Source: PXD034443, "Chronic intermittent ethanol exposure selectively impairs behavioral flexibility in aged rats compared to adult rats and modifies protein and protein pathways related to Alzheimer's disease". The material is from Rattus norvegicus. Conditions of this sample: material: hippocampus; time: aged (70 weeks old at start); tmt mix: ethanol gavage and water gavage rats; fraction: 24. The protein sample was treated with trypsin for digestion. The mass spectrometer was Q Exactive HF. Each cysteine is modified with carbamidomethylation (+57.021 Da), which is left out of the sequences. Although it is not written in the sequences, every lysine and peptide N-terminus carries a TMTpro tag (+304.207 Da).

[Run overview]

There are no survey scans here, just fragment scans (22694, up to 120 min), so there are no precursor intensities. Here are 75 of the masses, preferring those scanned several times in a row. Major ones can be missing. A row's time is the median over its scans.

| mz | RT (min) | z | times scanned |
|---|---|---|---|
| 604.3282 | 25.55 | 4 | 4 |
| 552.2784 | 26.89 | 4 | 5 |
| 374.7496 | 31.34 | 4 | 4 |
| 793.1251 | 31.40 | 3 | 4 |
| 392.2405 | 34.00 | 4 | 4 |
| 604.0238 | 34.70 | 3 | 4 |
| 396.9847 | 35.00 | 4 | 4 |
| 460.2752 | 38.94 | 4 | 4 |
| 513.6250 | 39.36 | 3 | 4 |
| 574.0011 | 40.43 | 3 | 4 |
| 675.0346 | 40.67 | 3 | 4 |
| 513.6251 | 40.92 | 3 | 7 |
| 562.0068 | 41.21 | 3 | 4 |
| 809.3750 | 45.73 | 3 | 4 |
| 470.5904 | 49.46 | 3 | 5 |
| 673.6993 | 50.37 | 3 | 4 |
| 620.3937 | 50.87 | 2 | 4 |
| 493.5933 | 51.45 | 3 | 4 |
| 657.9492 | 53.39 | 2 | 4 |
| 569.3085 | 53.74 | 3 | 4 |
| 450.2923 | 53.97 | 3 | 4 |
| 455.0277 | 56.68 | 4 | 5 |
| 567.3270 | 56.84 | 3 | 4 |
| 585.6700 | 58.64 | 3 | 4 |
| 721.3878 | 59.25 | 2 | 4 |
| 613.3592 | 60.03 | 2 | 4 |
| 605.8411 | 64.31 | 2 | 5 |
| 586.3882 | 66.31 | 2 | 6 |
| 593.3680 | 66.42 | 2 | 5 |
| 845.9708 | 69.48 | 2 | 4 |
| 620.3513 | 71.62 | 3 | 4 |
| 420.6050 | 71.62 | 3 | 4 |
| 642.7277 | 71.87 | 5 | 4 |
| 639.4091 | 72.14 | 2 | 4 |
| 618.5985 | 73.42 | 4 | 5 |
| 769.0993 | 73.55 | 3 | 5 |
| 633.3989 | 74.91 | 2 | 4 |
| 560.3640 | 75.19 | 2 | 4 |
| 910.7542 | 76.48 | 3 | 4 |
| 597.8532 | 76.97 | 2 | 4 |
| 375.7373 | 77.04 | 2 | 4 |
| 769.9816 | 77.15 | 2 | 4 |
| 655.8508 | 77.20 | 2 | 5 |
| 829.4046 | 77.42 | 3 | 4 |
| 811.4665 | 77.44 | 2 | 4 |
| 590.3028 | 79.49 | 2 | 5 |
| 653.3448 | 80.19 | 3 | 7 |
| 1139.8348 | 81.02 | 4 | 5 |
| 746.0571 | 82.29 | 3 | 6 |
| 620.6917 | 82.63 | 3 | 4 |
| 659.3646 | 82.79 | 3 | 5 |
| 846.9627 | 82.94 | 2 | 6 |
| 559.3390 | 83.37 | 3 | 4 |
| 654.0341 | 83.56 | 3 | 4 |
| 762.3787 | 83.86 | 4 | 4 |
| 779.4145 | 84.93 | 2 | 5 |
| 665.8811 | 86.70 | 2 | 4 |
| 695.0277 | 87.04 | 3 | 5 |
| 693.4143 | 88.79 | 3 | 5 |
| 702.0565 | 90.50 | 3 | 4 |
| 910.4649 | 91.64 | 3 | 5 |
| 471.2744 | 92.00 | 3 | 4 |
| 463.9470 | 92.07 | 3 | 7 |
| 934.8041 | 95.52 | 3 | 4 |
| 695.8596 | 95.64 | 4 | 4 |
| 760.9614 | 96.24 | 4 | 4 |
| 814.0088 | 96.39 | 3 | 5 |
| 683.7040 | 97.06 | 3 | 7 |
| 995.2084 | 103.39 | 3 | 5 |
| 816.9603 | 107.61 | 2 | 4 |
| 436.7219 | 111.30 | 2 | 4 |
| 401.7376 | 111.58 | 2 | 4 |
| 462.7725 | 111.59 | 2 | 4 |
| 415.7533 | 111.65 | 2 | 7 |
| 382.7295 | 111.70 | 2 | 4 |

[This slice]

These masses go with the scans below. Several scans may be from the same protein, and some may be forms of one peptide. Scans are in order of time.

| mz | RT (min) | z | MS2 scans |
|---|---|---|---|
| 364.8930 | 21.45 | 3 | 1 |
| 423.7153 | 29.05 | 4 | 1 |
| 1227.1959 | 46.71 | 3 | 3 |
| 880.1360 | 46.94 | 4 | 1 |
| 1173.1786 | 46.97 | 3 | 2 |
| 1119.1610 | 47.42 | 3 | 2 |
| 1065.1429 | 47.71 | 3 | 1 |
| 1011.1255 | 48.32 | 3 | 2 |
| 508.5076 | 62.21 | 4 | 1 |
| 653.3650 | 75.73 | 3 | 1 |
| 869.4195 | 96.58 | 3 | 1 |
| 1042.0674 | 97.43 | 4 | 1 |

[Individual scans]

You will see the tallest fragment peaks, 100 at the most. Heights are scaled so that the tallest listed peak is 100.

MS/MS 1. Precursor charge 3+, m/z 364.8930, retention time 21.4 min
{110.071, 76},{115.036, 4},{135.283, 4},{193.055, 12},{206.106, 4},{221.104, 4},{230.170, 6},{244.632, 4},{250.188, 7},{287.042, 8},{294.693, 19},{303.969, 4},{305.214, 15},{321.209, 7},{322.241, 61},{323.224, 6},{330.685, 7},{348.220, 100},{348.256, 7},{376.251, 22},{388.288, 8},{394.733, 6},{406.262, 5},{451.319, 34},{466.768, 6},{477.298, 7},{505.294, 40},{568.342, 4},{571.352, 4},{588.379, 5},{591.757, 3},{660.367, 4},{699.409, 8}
Peak assignments: no assignments
Likeliest peptide: unknown

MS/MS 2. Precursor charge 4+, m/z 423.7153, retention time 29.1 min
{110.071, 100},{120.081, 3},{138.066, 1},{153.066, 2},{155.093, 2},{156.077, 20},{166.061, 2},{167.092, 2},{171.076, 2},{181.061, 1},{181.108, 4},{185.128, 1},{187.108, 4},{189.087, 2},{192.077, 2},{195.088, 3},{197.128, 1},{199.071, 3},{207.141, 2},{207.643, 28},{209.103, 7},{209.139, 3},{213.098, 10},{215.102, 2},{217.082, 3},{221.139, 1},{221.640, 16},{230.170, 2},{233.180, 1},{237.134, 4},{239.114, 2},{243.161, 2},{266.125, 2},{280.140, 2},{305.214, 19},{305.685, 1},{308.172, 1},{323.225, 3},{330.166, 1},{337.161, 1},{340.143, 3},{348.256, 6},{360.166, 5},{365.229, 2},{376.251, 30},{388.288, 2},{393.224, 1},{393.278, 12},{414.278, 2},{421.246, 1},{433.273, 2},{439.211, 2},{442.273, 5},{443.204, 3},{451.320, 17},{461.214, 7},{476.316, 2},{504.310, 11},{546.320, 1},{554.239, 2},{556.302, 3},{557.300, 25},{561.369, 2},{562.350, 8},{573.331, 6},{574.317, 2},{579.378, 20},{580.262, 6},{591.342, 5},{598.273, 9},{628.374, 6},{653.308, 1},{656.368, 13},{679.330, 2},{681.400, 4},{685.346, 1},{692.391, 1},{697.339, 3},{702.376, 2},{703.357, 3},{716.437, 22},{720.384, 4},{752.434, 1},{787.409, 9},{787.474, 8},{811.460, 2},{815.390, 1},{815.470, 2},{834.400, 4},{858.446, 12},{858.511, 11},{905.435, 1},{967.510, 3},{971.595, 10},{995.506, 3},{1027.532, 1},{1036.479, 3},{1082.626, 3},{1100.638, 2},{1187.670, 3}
Peak assignments: 156.077 = y(1), 213.098 = y(2), 360.166 = y(3), 461.214 = y(4), 598.273 = y(5), 697.339 = y(6), 834.400 = y(7), 905.435 = y(8), 1036.479 = y(9), 442.273 = b(1), 221.640 = b(1)++, 557.300 = b(2), 656.368 = b(3), 787.409 = b(4), 858.446 = b(5), 995.506 = b(6), 138.066 = y(1)-H2O, 195.088 = y(2)-H2O, 443.204 = y(4)-H2O, 580.262 = y(5)-H2O, 679.330 = y(6)-H2O, 414.278 = a(1), 628.374 = a(3), 967.510 = a(6), 181.108 = int AH-CO, 187.108 = int DV-CO, 209.103 = int AH, 209.139 = int HV-CO, 215.102 = int DV, 237.134 = int HV, 239.114 = int HT, 308.172 = int AHV, 340.143 = int MAH, 439.211 = int VMAH, 110.071 = Imm-H, 120.081 = Imm-F, 305.214 = cleaved tag
Likeliest peptide: HDVMAHVHTFGH
ID confidence: 0.99
From: Adenylosuccinate lyase (Adsl, A6HSY1)

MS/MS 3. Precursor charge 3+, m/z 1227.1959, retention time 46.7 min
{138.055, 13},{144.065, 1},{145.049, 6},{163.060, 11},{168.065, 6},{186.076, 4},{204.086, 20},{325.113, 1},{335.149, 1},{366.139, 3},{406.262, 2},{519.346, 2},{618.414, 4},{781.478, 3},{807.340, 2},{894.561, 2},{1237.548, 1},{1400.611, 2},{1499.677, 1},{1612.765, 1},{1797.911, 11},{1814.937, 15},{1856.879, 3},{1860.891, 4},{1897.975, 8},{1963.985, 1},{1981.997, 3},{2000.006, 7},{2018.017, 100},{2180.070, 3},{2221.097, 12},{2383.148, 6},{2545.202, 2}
Peak assignments: 335.149 = y(2), 807.340 = y(7), 406.262 = b(1), 519.346 = b(2), 618.414 = b(3), 781.478 = b(4), 894.561 = b(5), 138.055 = ox HexNAc fragment, 144.065 = ox HexNAc fragment, 168.065 = ox HexNAc-2H2O, 186.076 = ox HexNAc-H2O, 204.086 = ox HexNAc, 366.139 = ox HexHexNAc, 1814.937 = Y0, 2018.017 = Y1, 2221.097 = Y2, 2383.148 = Y3, 2545.202 = Y4
Likeliest peptide: TIVYLN(HexNAc2Hex9)GSAQECR
ID confidence: 0.90
From: 5'-nucleotidase (Nt5e, P21588)

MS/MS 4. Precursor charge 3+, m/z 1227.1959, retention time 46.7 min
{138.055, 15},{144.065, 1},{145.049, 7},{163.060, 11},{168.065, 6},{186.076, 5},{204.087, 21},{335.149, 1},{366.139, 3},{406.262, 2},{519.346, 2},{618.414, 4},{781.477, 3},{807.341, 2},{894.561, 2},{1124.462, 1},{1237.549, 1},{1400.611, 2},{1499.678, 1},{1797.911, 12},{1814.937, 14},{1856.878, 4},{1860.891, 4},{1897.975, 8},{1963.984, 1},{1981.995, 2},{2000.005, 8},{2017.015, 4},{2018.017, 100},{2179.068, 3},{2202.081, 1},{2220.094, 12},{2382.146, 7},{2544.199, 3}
Peak assignments: 335.149 = y(2), 807.341 = y(7), 406.262 = b(1), 519.346 = b(2), 618.414 = b(3), 781.477 = b(4), 894.561 = b(5), 138.055 = ox HexNAc fragment, 144.065 = ox HexNAc fragment, 168.065 = ox HexNAc-2H2O, 186.076 = ox HexNAc-H2O, 204.087 = ox HexNAc, 366.139 = ox HexHexNAc, 1814.937 = Y0, 2018.017 = Y1
Likeliest peptide: TIVYLN(HexNAc2Hex9)GSAQECR
ID confidence: 0.90
From: 5'-nucleotidase (Nt5e, P21588)

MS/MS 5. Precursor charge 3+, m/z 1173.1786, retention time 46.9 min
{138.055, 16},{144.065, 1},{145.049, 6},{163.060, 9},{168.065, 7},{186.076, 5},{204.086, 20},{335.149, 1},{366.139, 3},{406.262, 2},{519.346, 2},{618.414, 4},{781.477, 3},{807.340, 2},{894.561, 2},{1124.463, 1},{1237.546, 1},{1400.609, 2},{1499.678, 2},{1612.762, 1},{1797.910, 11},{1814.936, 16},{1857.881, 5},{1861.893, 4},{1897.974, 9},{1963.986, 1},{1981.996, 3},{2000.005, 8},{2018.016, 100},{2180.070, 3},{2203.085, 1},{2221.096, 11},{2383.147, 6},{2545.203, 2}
Peak assignments: 335.149 = y(2), 807.340 = y(7), 406.262 = b(1), 519.346 = b(2), 618.414 = b(3), 781.477 = b(4), 894.561 = b(5), 138.055 = ox HexNAc fragment, 144.065 = ox HexNAc fragment, 168.065 = ox HexNAc-2H2O, 186.076 = ox HexNAc-H2O, 204.086 = ox HexNAc, 366.139 = ox HexHexNAc, 1814.936 = Y0, 2018.016 = Y1, 2221.096 = Y2, 2383.147 = Y3, 2545.203 = Y4
Likeliest peptide: TIVYLN(HexNAc2Hex8)GSAQECR
ID confidence: 0.90
From: 5'-nucleotidase (Nt5e, P21588)

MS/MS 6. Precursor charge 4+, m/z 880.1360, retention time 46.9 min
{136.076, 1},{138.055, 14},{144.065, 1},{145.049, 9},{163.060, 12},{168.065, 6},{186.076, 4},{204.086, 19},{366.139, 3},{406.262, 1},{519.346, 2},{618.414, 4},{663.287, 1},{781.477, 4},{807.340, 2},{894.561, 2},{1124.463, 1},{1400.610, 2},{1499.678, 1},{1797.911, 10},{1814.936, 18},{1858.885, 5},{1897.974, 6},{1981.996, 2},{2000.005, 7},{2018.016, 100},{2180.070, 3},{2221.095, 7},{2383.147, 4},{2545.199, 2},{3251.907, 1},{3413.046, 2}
Peak assignments: 663.287 = y(5), 807.340 = y(7), 406.262 = b(1), 519.346 = b(2), 618.414 = b(3), 781.477 = b(4), 894.561 = b(5), 138.055 = ox HexNAc fragment, 144.065 = ox HexNAc fragment, 168.065 = ox HexNAc-2H2O, 186.076 = ox HexNAc-H2O, 204.086 = ox HexNAc, 366.139 = ox HexHexNAc, 1814.936 = Y0, 2018.016 = Y1, 2221.095 = Y2, 2383.147 = Y3, 2545.199 = Y4, 136.076 = Imm-Y
Likeliest peptide: TIVYLN(HexNAc2Hex8)GSAQECR
ID confidence: 0.90
From: 5'-nucleotidase (Nt5e, P21588)

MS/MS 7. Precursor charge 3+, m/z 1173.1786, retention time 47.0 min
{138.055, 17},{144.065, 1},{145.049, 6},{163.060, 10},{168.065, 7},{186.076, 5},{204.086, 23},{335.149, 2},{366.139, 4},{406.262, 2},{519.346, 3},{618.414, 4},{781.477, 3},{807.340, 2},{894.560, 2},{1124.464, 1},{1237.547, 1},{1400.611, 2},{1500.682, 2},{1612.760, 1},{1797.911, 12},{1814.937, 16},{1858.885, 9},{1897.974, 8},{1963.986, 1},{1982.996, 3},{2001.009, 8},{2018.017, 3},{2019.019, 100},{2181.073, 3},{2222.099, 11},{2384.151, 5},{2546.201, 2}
Peak assignments: 335.149 = y(2), 807.340 = y(7), 406.262 = b(1), 519.346 = b(2), 618.414 = b(3), 781.477 = b(4), 894.560 = b(5), 138.055 = ox HexNAc fragment, 144.065 = ox HexNAc fragment, 168.065 = ox HexNAc-2H2O, 186.076 = ox HexNAc-H2O, 204.086 = ox HexNAc, 366.139 = ox HexHexNAc, 1814.937 = Y0, 2018.017 = Y1
Likeliest peptide: TIVYLN(HexNAc2Hex8)GSAQECR
ID confidence: 0.90
From: 5'-nucleotidase (Nt5e, P21588)

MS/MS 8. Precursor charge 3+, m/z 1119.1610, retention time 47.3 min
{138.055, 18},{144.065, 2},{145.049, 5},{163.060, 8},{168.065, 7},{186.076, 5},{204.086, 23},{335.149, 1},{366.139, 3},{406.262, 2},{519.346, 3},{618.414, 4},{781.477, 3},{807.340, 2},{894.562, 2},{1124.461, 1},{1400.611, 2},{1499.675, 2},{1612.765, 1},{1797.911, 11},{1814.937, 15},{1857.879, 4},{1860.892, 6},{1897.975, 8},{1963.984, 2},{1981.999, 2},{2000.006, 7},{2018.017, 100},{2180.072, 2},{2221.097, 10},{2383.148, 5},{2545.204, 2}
Peak assignments: 335.149 = y(2), 807.340 = y(7), 406.262 = b(1), 519.346 = b(2), 618.414 = b(3), 781.477 = b(4), 894.562 = b(5), 138.055 = ox HexNAc fragment, 144.065 = ox HexNAc fragment, 168.065 = ox HexNAc-2H2O, 186.076 = ox HexNAc-H2O, 204.086 = ox HexNAc, 366.139 = ox HexHexNAc, 1814.937 = Y0, 2018.017 = Y1, 2221.097 = Y2, 2383.148 = Y3, 2545.204 = Y4
Likeliest peptide: TIVYLN(HexNAc2Hex7)GSAQECR
ID confidence: 0.90
From: 5'-nucleotidase (Nt5e, P21588)

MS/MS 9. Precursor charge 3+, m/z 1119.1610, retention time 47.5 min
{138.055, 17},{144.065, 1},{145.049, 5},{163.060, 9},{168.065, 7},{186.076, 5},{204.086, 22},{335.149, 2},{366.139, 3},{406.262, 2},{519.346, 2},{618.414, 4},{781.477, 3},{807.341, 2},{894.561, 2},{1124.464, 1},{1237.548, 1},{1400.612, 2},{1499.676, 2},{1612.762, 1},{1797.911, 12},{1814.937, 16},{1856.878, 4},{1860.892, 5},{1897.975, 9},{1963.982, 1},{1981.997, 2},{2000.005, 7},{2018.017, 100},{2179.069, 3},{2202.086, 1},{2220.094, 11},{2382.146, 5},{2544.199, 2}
Peak assignments: 335.149 = y(2), 807.341 = y(7), 406.262 = b(1), 519.346 = b(2), 618.414 = b(3), 781.477 = b(4), 894.561 = b(5), 138.055 = ox HexNAc fragment, 144.065 = ox HexNAc fragment, 168.065 = ox HexNAc-2H2O, 186.076 = ox HexNAc-H2O, 204.086 = ox HexNAc, 366.139 = ox HexHexNAc, 1814.937 = Y0, 2018.017 = Y1
Likeliest peptide: TIVYLN(HexNAc2Hex7)GSAQECR
ID confidence: 0.90
From: 5'-nucleotidase (Nt5e, P21588)

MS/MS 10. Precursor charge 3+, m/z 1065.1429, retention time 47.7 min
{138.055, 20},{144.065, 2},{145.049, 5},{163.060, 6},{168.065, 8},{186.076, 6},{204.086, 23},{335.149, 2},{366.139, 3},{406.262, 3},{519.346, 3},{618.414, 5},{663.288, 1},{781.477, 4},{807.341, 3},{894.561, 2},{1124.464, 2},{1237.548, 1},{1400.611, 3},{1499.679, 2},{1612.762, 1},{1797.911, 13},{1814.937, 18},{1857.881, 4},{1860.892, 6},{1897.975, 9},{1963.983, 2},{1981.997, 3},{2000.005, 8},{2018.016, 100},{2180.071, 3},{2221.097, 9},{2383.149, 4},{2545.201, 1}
Peak assignments: 335.149 = y(2), 663.288 = y(5), 807.341 = y(7), 406.262 = b(1), 519.346 = b(2), 618.414 = b(3), 781.477 = b(4), 894.561 = b(5), 138.055 = ox HexNAc fragment, 144.065 = ox HexNAc fragment, 168.065 = ox HexNAc-2H2O, 186.076 = ox HexNAc-H2O, 204.086 = ox HexNAc, 366.139 = ox HexHexNAc, 1814.937 = Y0, 2018.016 = Y1, 2221.097 = Y2, 2383.149 = Y3, 2545.201 = Y4
Likeliest peptide: TIVYLN(HexNAc2Hex6)GSAQECR
ID confidence: 0.90
From: 5'-nucleotidase (Nt5e, P21588)

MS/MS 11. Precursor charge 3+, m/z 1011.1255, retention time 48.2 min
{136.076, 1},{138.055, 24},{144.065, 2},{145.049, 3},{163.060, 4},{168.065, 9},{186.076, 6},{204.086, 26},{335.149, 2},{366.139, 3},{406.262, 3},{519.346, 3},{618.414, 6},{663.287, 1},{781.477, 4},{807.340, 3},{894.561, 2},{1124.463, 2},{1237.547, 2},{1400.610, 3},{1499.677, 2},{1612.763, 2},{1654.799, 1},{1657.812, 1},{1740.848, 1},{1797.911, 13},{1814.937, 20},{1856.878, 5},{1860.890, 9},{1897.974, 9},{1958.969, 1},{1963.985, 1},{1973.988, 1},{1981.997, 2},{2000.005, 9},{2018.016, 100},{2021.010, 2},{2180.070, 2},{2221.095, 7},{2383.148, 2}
Peak assignments: 335.149 = y(2), 663.287 = y(5), 807.340 = y(7), 406.262 = b(1), 519.346 = b(2), 618.414 = b(3), 781.477 = b(4), 894.561 = b(5), 138.055 = ox HexNAc fragment, 144.065 = ox HexNAc fragment, 168.065 = ox HexNAc-2H2O, 186.076 = ox HexNAc-H2O, 204.086 = ox HexNAc, 366.139 = ox HexHexNAc, 1814.937 = Y0, 2018.016 = Y1, 2221.095 = Y2, 2383.148 = Y3, 136.076 = Imm-Y
Likeliest peptide: TIVYLN(HexNAc2Hex5)GSAQECR
ID confidence: 0.90
From: 5'-nucleotidase (Nt5e, P21588)

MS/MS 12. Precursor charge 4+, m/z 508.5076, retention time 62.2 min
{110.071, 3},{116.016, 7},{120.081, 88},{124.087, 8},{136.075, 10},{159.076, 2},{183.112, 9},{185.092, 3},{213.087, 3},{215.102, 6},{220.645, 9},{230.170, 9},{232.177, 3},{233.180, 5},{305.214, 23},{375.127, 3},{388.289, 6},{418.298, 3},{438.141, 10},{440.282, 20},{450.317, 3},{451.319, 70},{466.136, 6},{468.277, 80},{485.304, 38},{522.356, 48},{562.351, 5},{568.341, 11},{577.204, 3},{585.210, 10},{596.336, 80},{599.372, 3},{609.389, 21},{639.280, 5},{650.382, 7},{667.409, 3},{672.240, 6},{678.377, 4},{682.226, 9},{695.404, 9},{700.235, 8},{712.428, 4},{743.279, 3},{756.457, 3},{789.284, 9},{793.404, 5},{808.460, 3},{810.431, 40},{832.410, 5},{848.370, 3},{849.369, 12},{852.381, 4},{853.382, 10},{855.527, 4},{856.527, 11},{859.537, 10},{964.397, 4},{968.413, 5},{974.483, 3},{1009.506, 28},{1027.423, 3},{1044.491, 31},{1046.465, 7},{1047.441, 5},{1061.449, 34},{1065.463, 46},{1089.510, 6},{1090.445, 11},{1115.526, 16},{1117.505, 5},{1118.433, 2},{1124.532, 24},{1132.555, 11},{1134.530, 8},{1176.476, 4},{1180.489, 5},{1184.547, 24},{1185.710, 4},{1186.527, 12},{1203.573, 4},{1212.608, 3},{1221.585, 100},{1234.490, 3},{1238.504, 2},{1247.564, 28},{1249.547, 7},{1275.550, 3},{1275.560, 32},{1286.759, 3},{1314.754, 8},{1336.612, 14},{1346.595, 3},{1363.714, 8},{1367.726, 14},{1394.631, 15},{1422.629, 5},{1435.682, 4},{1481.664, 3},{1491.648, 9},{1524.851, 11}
Peak assignments: 451.319 = y(1), 522.356 = y(2), 609.389 = y(3), 756.457 = y(4), 1124.532 = y(7), 1221.585 = y(8), 1336.612 = y(9), 1435.682 = y(10), 468.277 = b(1), 596.336 = b(2), 695.404 = b(3), 810.431 = b(4), 1044.491 = b(6), 1115.526 = b(7), 1275.560 = b(8), 1422.629 = b(9), 1203.573 = y(8)-H2O, 678.377 = b(3)-NH3, 793.404 = b(4)-NH3, 1491.648 = b(10)-H2O, 440.282 = a(1), 568.341 = a(2), 667.409 = a(3), 1247.564 = a(8), 1394.631 = a(9), 159.076 = int SA, 185.092 = int DP-CO, 213.087 = int DP, 215.102 = int VD, 466.136 = int PD(na)AC, 700.235 = int PD(na)ACFS, 120.081 = Imm-F, 136.075 = Imm-Y, 305.214 = cleaved tag
Likeliest peptide: YQVDPDACFSAK plus a sodium ion in place of a proton (+21.982 Da), site not determined
ID confidence: 0.90
From: Non-selective voltage-gated ion channel VDAC1 (Vdac1, Q9Z2L0)

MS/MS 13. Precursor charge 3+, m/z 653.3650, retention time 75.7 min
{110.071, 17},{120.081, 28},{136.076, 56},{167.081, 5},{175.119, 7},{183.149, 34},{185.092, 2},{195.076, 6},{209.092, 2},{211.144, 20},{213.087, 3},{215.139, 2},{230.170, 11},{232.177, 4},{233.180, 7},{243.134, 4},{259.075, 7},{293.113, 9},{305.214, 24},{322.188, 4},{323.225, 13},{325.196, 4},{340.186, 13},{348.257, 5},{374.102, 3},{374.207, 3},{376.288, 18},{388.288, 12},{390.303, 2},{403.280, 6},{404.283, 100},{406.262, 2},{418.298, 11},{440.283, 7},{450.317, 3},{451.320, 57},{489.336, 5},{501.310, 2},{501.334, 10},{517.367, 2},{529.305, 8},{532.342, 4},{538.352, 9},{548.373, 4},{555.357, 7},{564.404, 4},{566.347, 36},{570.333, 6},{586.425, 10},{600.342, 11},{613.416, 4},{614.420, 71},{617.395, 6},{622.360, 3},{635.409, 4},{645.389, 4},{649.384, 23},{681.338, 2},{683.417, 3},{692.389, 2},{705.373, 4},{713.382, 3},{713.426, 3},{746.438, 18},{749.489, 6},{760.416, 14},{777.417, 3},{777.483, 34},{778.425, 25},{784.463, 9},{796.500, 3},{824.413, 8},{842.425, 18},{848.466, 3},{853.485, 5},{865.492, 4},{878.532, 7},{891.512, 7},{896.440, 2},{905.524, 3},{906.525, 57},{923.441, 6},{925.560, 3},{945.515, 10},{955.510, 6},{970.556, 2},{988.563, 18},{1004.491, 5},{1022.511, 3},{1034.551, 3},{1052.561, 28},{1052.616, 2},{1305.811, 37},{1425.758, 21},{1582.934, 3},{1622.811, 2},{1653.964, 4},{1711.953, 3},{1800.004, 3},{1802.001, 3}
Peak assignments: 451.320 = y(1), 566.347 = y(2), 713.382 = y(3), 842.425 = y(4), 955.510 = y(5), 1052.561 = y(6), 404.283 = b(1), 501.334 = b(2), 614.420 = b(3), 777.483 = b(4), 906.525 = b(5), 649.384 = y(3)-CH4SO, 778.425 = y(4)-CH4SO, 824.413 = y(4)-H2O, 891.512 = y(5)-CH4SO, 988.563 = y(6)-CH4SO, 1034.551 = y(6)-H2O, 376.288 = a(1), 586.425 = a(3), 749.489 = a(4), 878.532 = a(5), 183.149 = int PI-CO, 211.144 = int PI, 215.139 = int LE-CO, 243.134 = int LE, 293.113 = int YE, 340.186 = int EPL, 374.207 = int PIY, 136.076 = Imm-Y, 305.214 = cleaved tag
Likeliest peptide: VPIYEPLEM(ox)DK
ID confidence: 0.99
From: 5'-nucleotidase (Nt5e, P21588)

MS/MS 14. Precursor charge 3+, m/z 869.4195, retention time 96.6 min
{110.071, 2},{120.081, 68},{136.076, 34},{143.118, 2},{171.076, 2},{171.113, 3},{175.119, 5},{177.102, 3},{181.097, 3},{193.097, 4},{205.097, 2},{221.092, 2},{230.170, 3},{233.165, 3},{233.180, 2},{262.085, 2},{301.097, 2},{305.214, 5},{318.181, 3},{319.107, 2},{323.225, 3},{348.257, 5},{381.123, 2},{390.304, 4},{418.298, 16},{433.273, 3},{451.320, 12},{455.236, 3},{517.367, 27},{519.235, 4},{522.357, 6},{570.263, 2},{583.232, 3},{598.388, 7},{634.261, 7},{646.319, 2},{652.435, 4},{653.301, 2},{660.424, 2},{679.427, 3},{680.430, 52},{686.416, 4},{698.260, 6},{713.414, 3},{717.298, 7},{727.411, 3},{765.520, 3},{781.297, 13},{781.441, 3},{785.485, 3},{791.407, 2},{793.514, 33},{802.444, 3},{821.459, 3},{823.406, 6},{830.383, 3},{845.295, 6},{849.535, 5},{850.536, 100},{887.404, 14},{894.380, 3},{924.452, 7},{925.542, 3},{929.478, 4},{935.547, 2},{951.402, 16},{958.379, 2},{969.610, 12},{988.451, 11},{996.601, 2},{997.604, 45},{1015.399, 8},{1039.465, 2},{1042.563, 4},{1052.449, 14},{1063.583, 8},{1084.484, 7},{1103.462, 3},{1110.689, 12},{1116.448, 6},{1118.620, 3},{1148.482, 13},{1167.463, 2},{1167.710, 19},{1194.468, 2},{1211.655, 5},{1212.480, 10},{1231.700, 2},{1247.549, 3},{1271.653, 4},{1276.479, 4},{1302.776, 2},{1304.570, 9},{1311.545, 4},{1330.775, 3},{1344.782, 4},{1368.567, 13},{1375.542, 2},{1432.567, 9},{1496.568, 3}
Peak assignments: 175.119 = y(1), 583.232 = y(4), 698.260 = y(5), 845.295 = y(6), 958.379 = y(7), 1015.399 = y(8), 1116.448 = y(9), 1276.479 = y(10), 1496.568 = y(12), 418.298 = b(1), 517.367 = b(2), 680.430 = b(3), 793.514 = b(4), 850.536 = b(5), 997.604 = b(6), 1110.689 = b(7), 1167.710 = b(8), 1330.775 = b(9), 781.297 = y(6)-CH4SO, 894.380 = y(7)-CH4SO, 951.402 = y(8)-CH4SO, 1052.449 = y(9)-CH4SO, 1212.480 = y(10)-CH4SO, 1375.542 = y(11)-CH4SO, 1432.567 = y(12)-CH4SO, 390.304 = a(1), 652.435 = a(3), 765.520 = a(4), 969.610 = a(6), 1302.776 = a(9), 143.118 = int IG-CO, 171.113 = int IG, 177.102 = int GF-CO, 193.097 = int GY-CO, 205.097 = int GF, 221.092 = int GY, 262.085 = int CT, 301.097 = int CTG-H2O, 318.181 = int IGF, 319.107 = int CTG, 381.123 = int GYC, 120.081 = Imm-F, 136.076 = Imm-Y, 305.214 = cleaved tag
Likeliest peptide: LVYIGFLGYCTGLM(ox)DNM(diox)MR
ID confidence: 0.55
Competing matches: LVYIGFLGYCTGLM(ox)DNMM(diox)R [0.35]
From: NADH dehydrogenase [ubiquinone] 1 subunit C2 (Ndufc2, A6I691)

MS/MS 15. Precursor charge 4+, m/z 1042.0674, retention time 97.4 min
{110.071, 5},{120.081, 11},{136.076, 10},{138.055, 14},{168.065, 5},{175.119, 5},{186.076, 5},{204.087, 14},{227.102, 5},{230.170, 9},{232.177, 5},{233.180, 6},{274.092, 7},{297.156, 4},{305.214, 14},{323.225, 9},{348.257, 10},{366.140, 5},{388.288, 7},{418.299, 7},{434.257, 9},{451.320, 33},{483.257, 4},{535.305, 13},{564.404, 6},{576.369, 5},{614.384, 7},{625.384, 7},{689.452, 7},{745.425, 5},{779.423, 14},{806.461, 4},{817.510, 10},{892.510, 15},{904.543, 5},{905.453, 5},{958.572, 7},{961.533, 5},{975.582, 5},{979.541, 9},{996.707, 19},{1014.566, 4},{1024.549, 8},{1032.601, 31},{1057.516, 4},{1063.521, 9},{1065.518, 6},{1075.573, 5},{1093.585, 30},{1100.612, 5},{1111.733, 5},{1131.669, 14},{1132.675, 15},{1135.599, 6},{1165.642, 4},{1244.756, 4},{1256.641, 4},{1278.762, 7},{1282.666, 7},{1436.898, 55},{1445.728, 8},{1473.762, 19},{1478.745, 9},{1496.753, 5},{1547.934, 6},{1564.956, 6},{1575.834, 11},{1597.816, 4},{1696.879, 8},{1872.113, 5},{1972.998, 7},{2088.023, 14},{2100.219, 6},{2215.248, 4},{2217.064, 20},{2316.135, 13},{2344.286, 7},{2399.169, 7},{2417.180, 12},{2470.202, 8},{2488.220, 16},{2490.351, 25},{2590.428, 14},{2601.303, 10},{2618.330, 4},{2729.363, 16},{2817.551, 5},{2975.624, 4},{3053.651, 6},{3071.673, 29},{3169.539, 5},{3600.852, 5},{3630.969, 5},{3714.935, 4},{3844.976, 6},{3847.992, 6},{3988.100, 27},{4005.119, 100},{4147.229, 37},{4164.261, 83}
Peak assignments: 451.320 = y(1), 564.404 = y(2), 996.707 = y(3), 1111.733 = y(4), 1436.898 = y(7), 1564.956 = y(8), 2344.286 = y(15), 2590.428 = y(17), 2817.551 = y(19), 2975.624 = y(21), 3630.969 = y(27), 434.257 = b(1), 535.305 = b(2), 779.423 = b(4), 892.510 = b(5), 979.541 = b(6), 1093.585 = b(7), 1575.834 = b(12), 1972.998 = b(15), 2088.023 = b(16), 2217.064 = b(17), 2316.135 = b(18), 2417.180 = b(19), 2488.220 = b(20), 2601.303 = b(21), 2729.363 = b(22), 3169.539 = b(26), 3714.935 = b(28), 1547.934 = y(8)-NH3, 961.533 = b(6)-H2O, 1075.573 = b(7)-H2O, 1445.728 = b(11)-NH3, 2399.169 = b(19)-H2O, 2470.202 = b(20)-H2O, 483.257 = int PGTNL, 120.081 = Imm-F, 305.214 = cleaved tag
Likeliest peptide: ETPFLSNPGTNLVFEDEVTALQPEVDKLK plus a sodium ion in place of a proton (+21.982 Da), site not determined
ID confidence: 0.90
From: 5'-nucleotidase (Nt5e, P21588)

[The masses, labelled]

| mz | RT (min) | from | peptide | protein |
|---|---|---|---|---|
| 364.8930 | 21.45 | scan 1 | not assigned | - |
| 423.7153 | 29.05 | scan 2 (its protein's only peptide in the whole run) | HDVMAHVHTFGH | Adsl (rests on one peptide) |
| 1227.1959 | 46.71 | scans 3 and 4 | TIVYLN(HexNAc2Hex9)GSAQECR | Nt5e |
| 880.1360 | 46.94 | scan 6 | TIVYLN(HexNAc2Hex8)GSAQECR | Nt5e |
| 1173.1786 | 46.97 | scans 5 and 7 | TIVYLN(HexNAc2Hex8)GSAQECR | Nt5e |
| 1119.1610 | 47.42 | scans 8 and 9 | TIVYLN(HexNAc2Hex7)GSAQECR | Nt5e |
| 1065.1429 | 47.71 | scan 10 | TIVYLN(HexNAc2Hex6)GSAQECR | Nt5e |
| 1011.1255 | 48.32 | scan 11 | TIVYLN(HexNAc2Hex5)GSAQECR | Nt5e |
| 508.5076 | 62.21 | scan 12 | YQVDPDACFSAK and a sodium ion in place of a proton (+21.982 Da), position not fixed by the fragments | Vdac1 |
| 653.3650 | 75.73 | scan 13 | VPIYEPLEM(ox)DK | Nt5e |
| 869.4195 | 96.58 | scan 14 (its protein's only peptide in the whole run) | LVYIGFLGYCTGLM(ox)DNM(diox)MR (site uncertain) | Ndufc2 (rests on one peptide) |
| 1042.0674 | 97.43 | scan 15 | ETPFLSNPGTNLVFEDEVTALQPEVDKLK + a sodium ion in place of a proton (+21.982 Da) (site open) | Nt5e |

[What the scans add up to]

- Scans 3, 4, 5, 6, 7, 8, 9, 10, 11, 13 and 15: 3 peptides of 5'-nucleotidase (Nt5e, P21588). These scans cover residues 182-210, 344-356 and 483-493 of its 576 residues.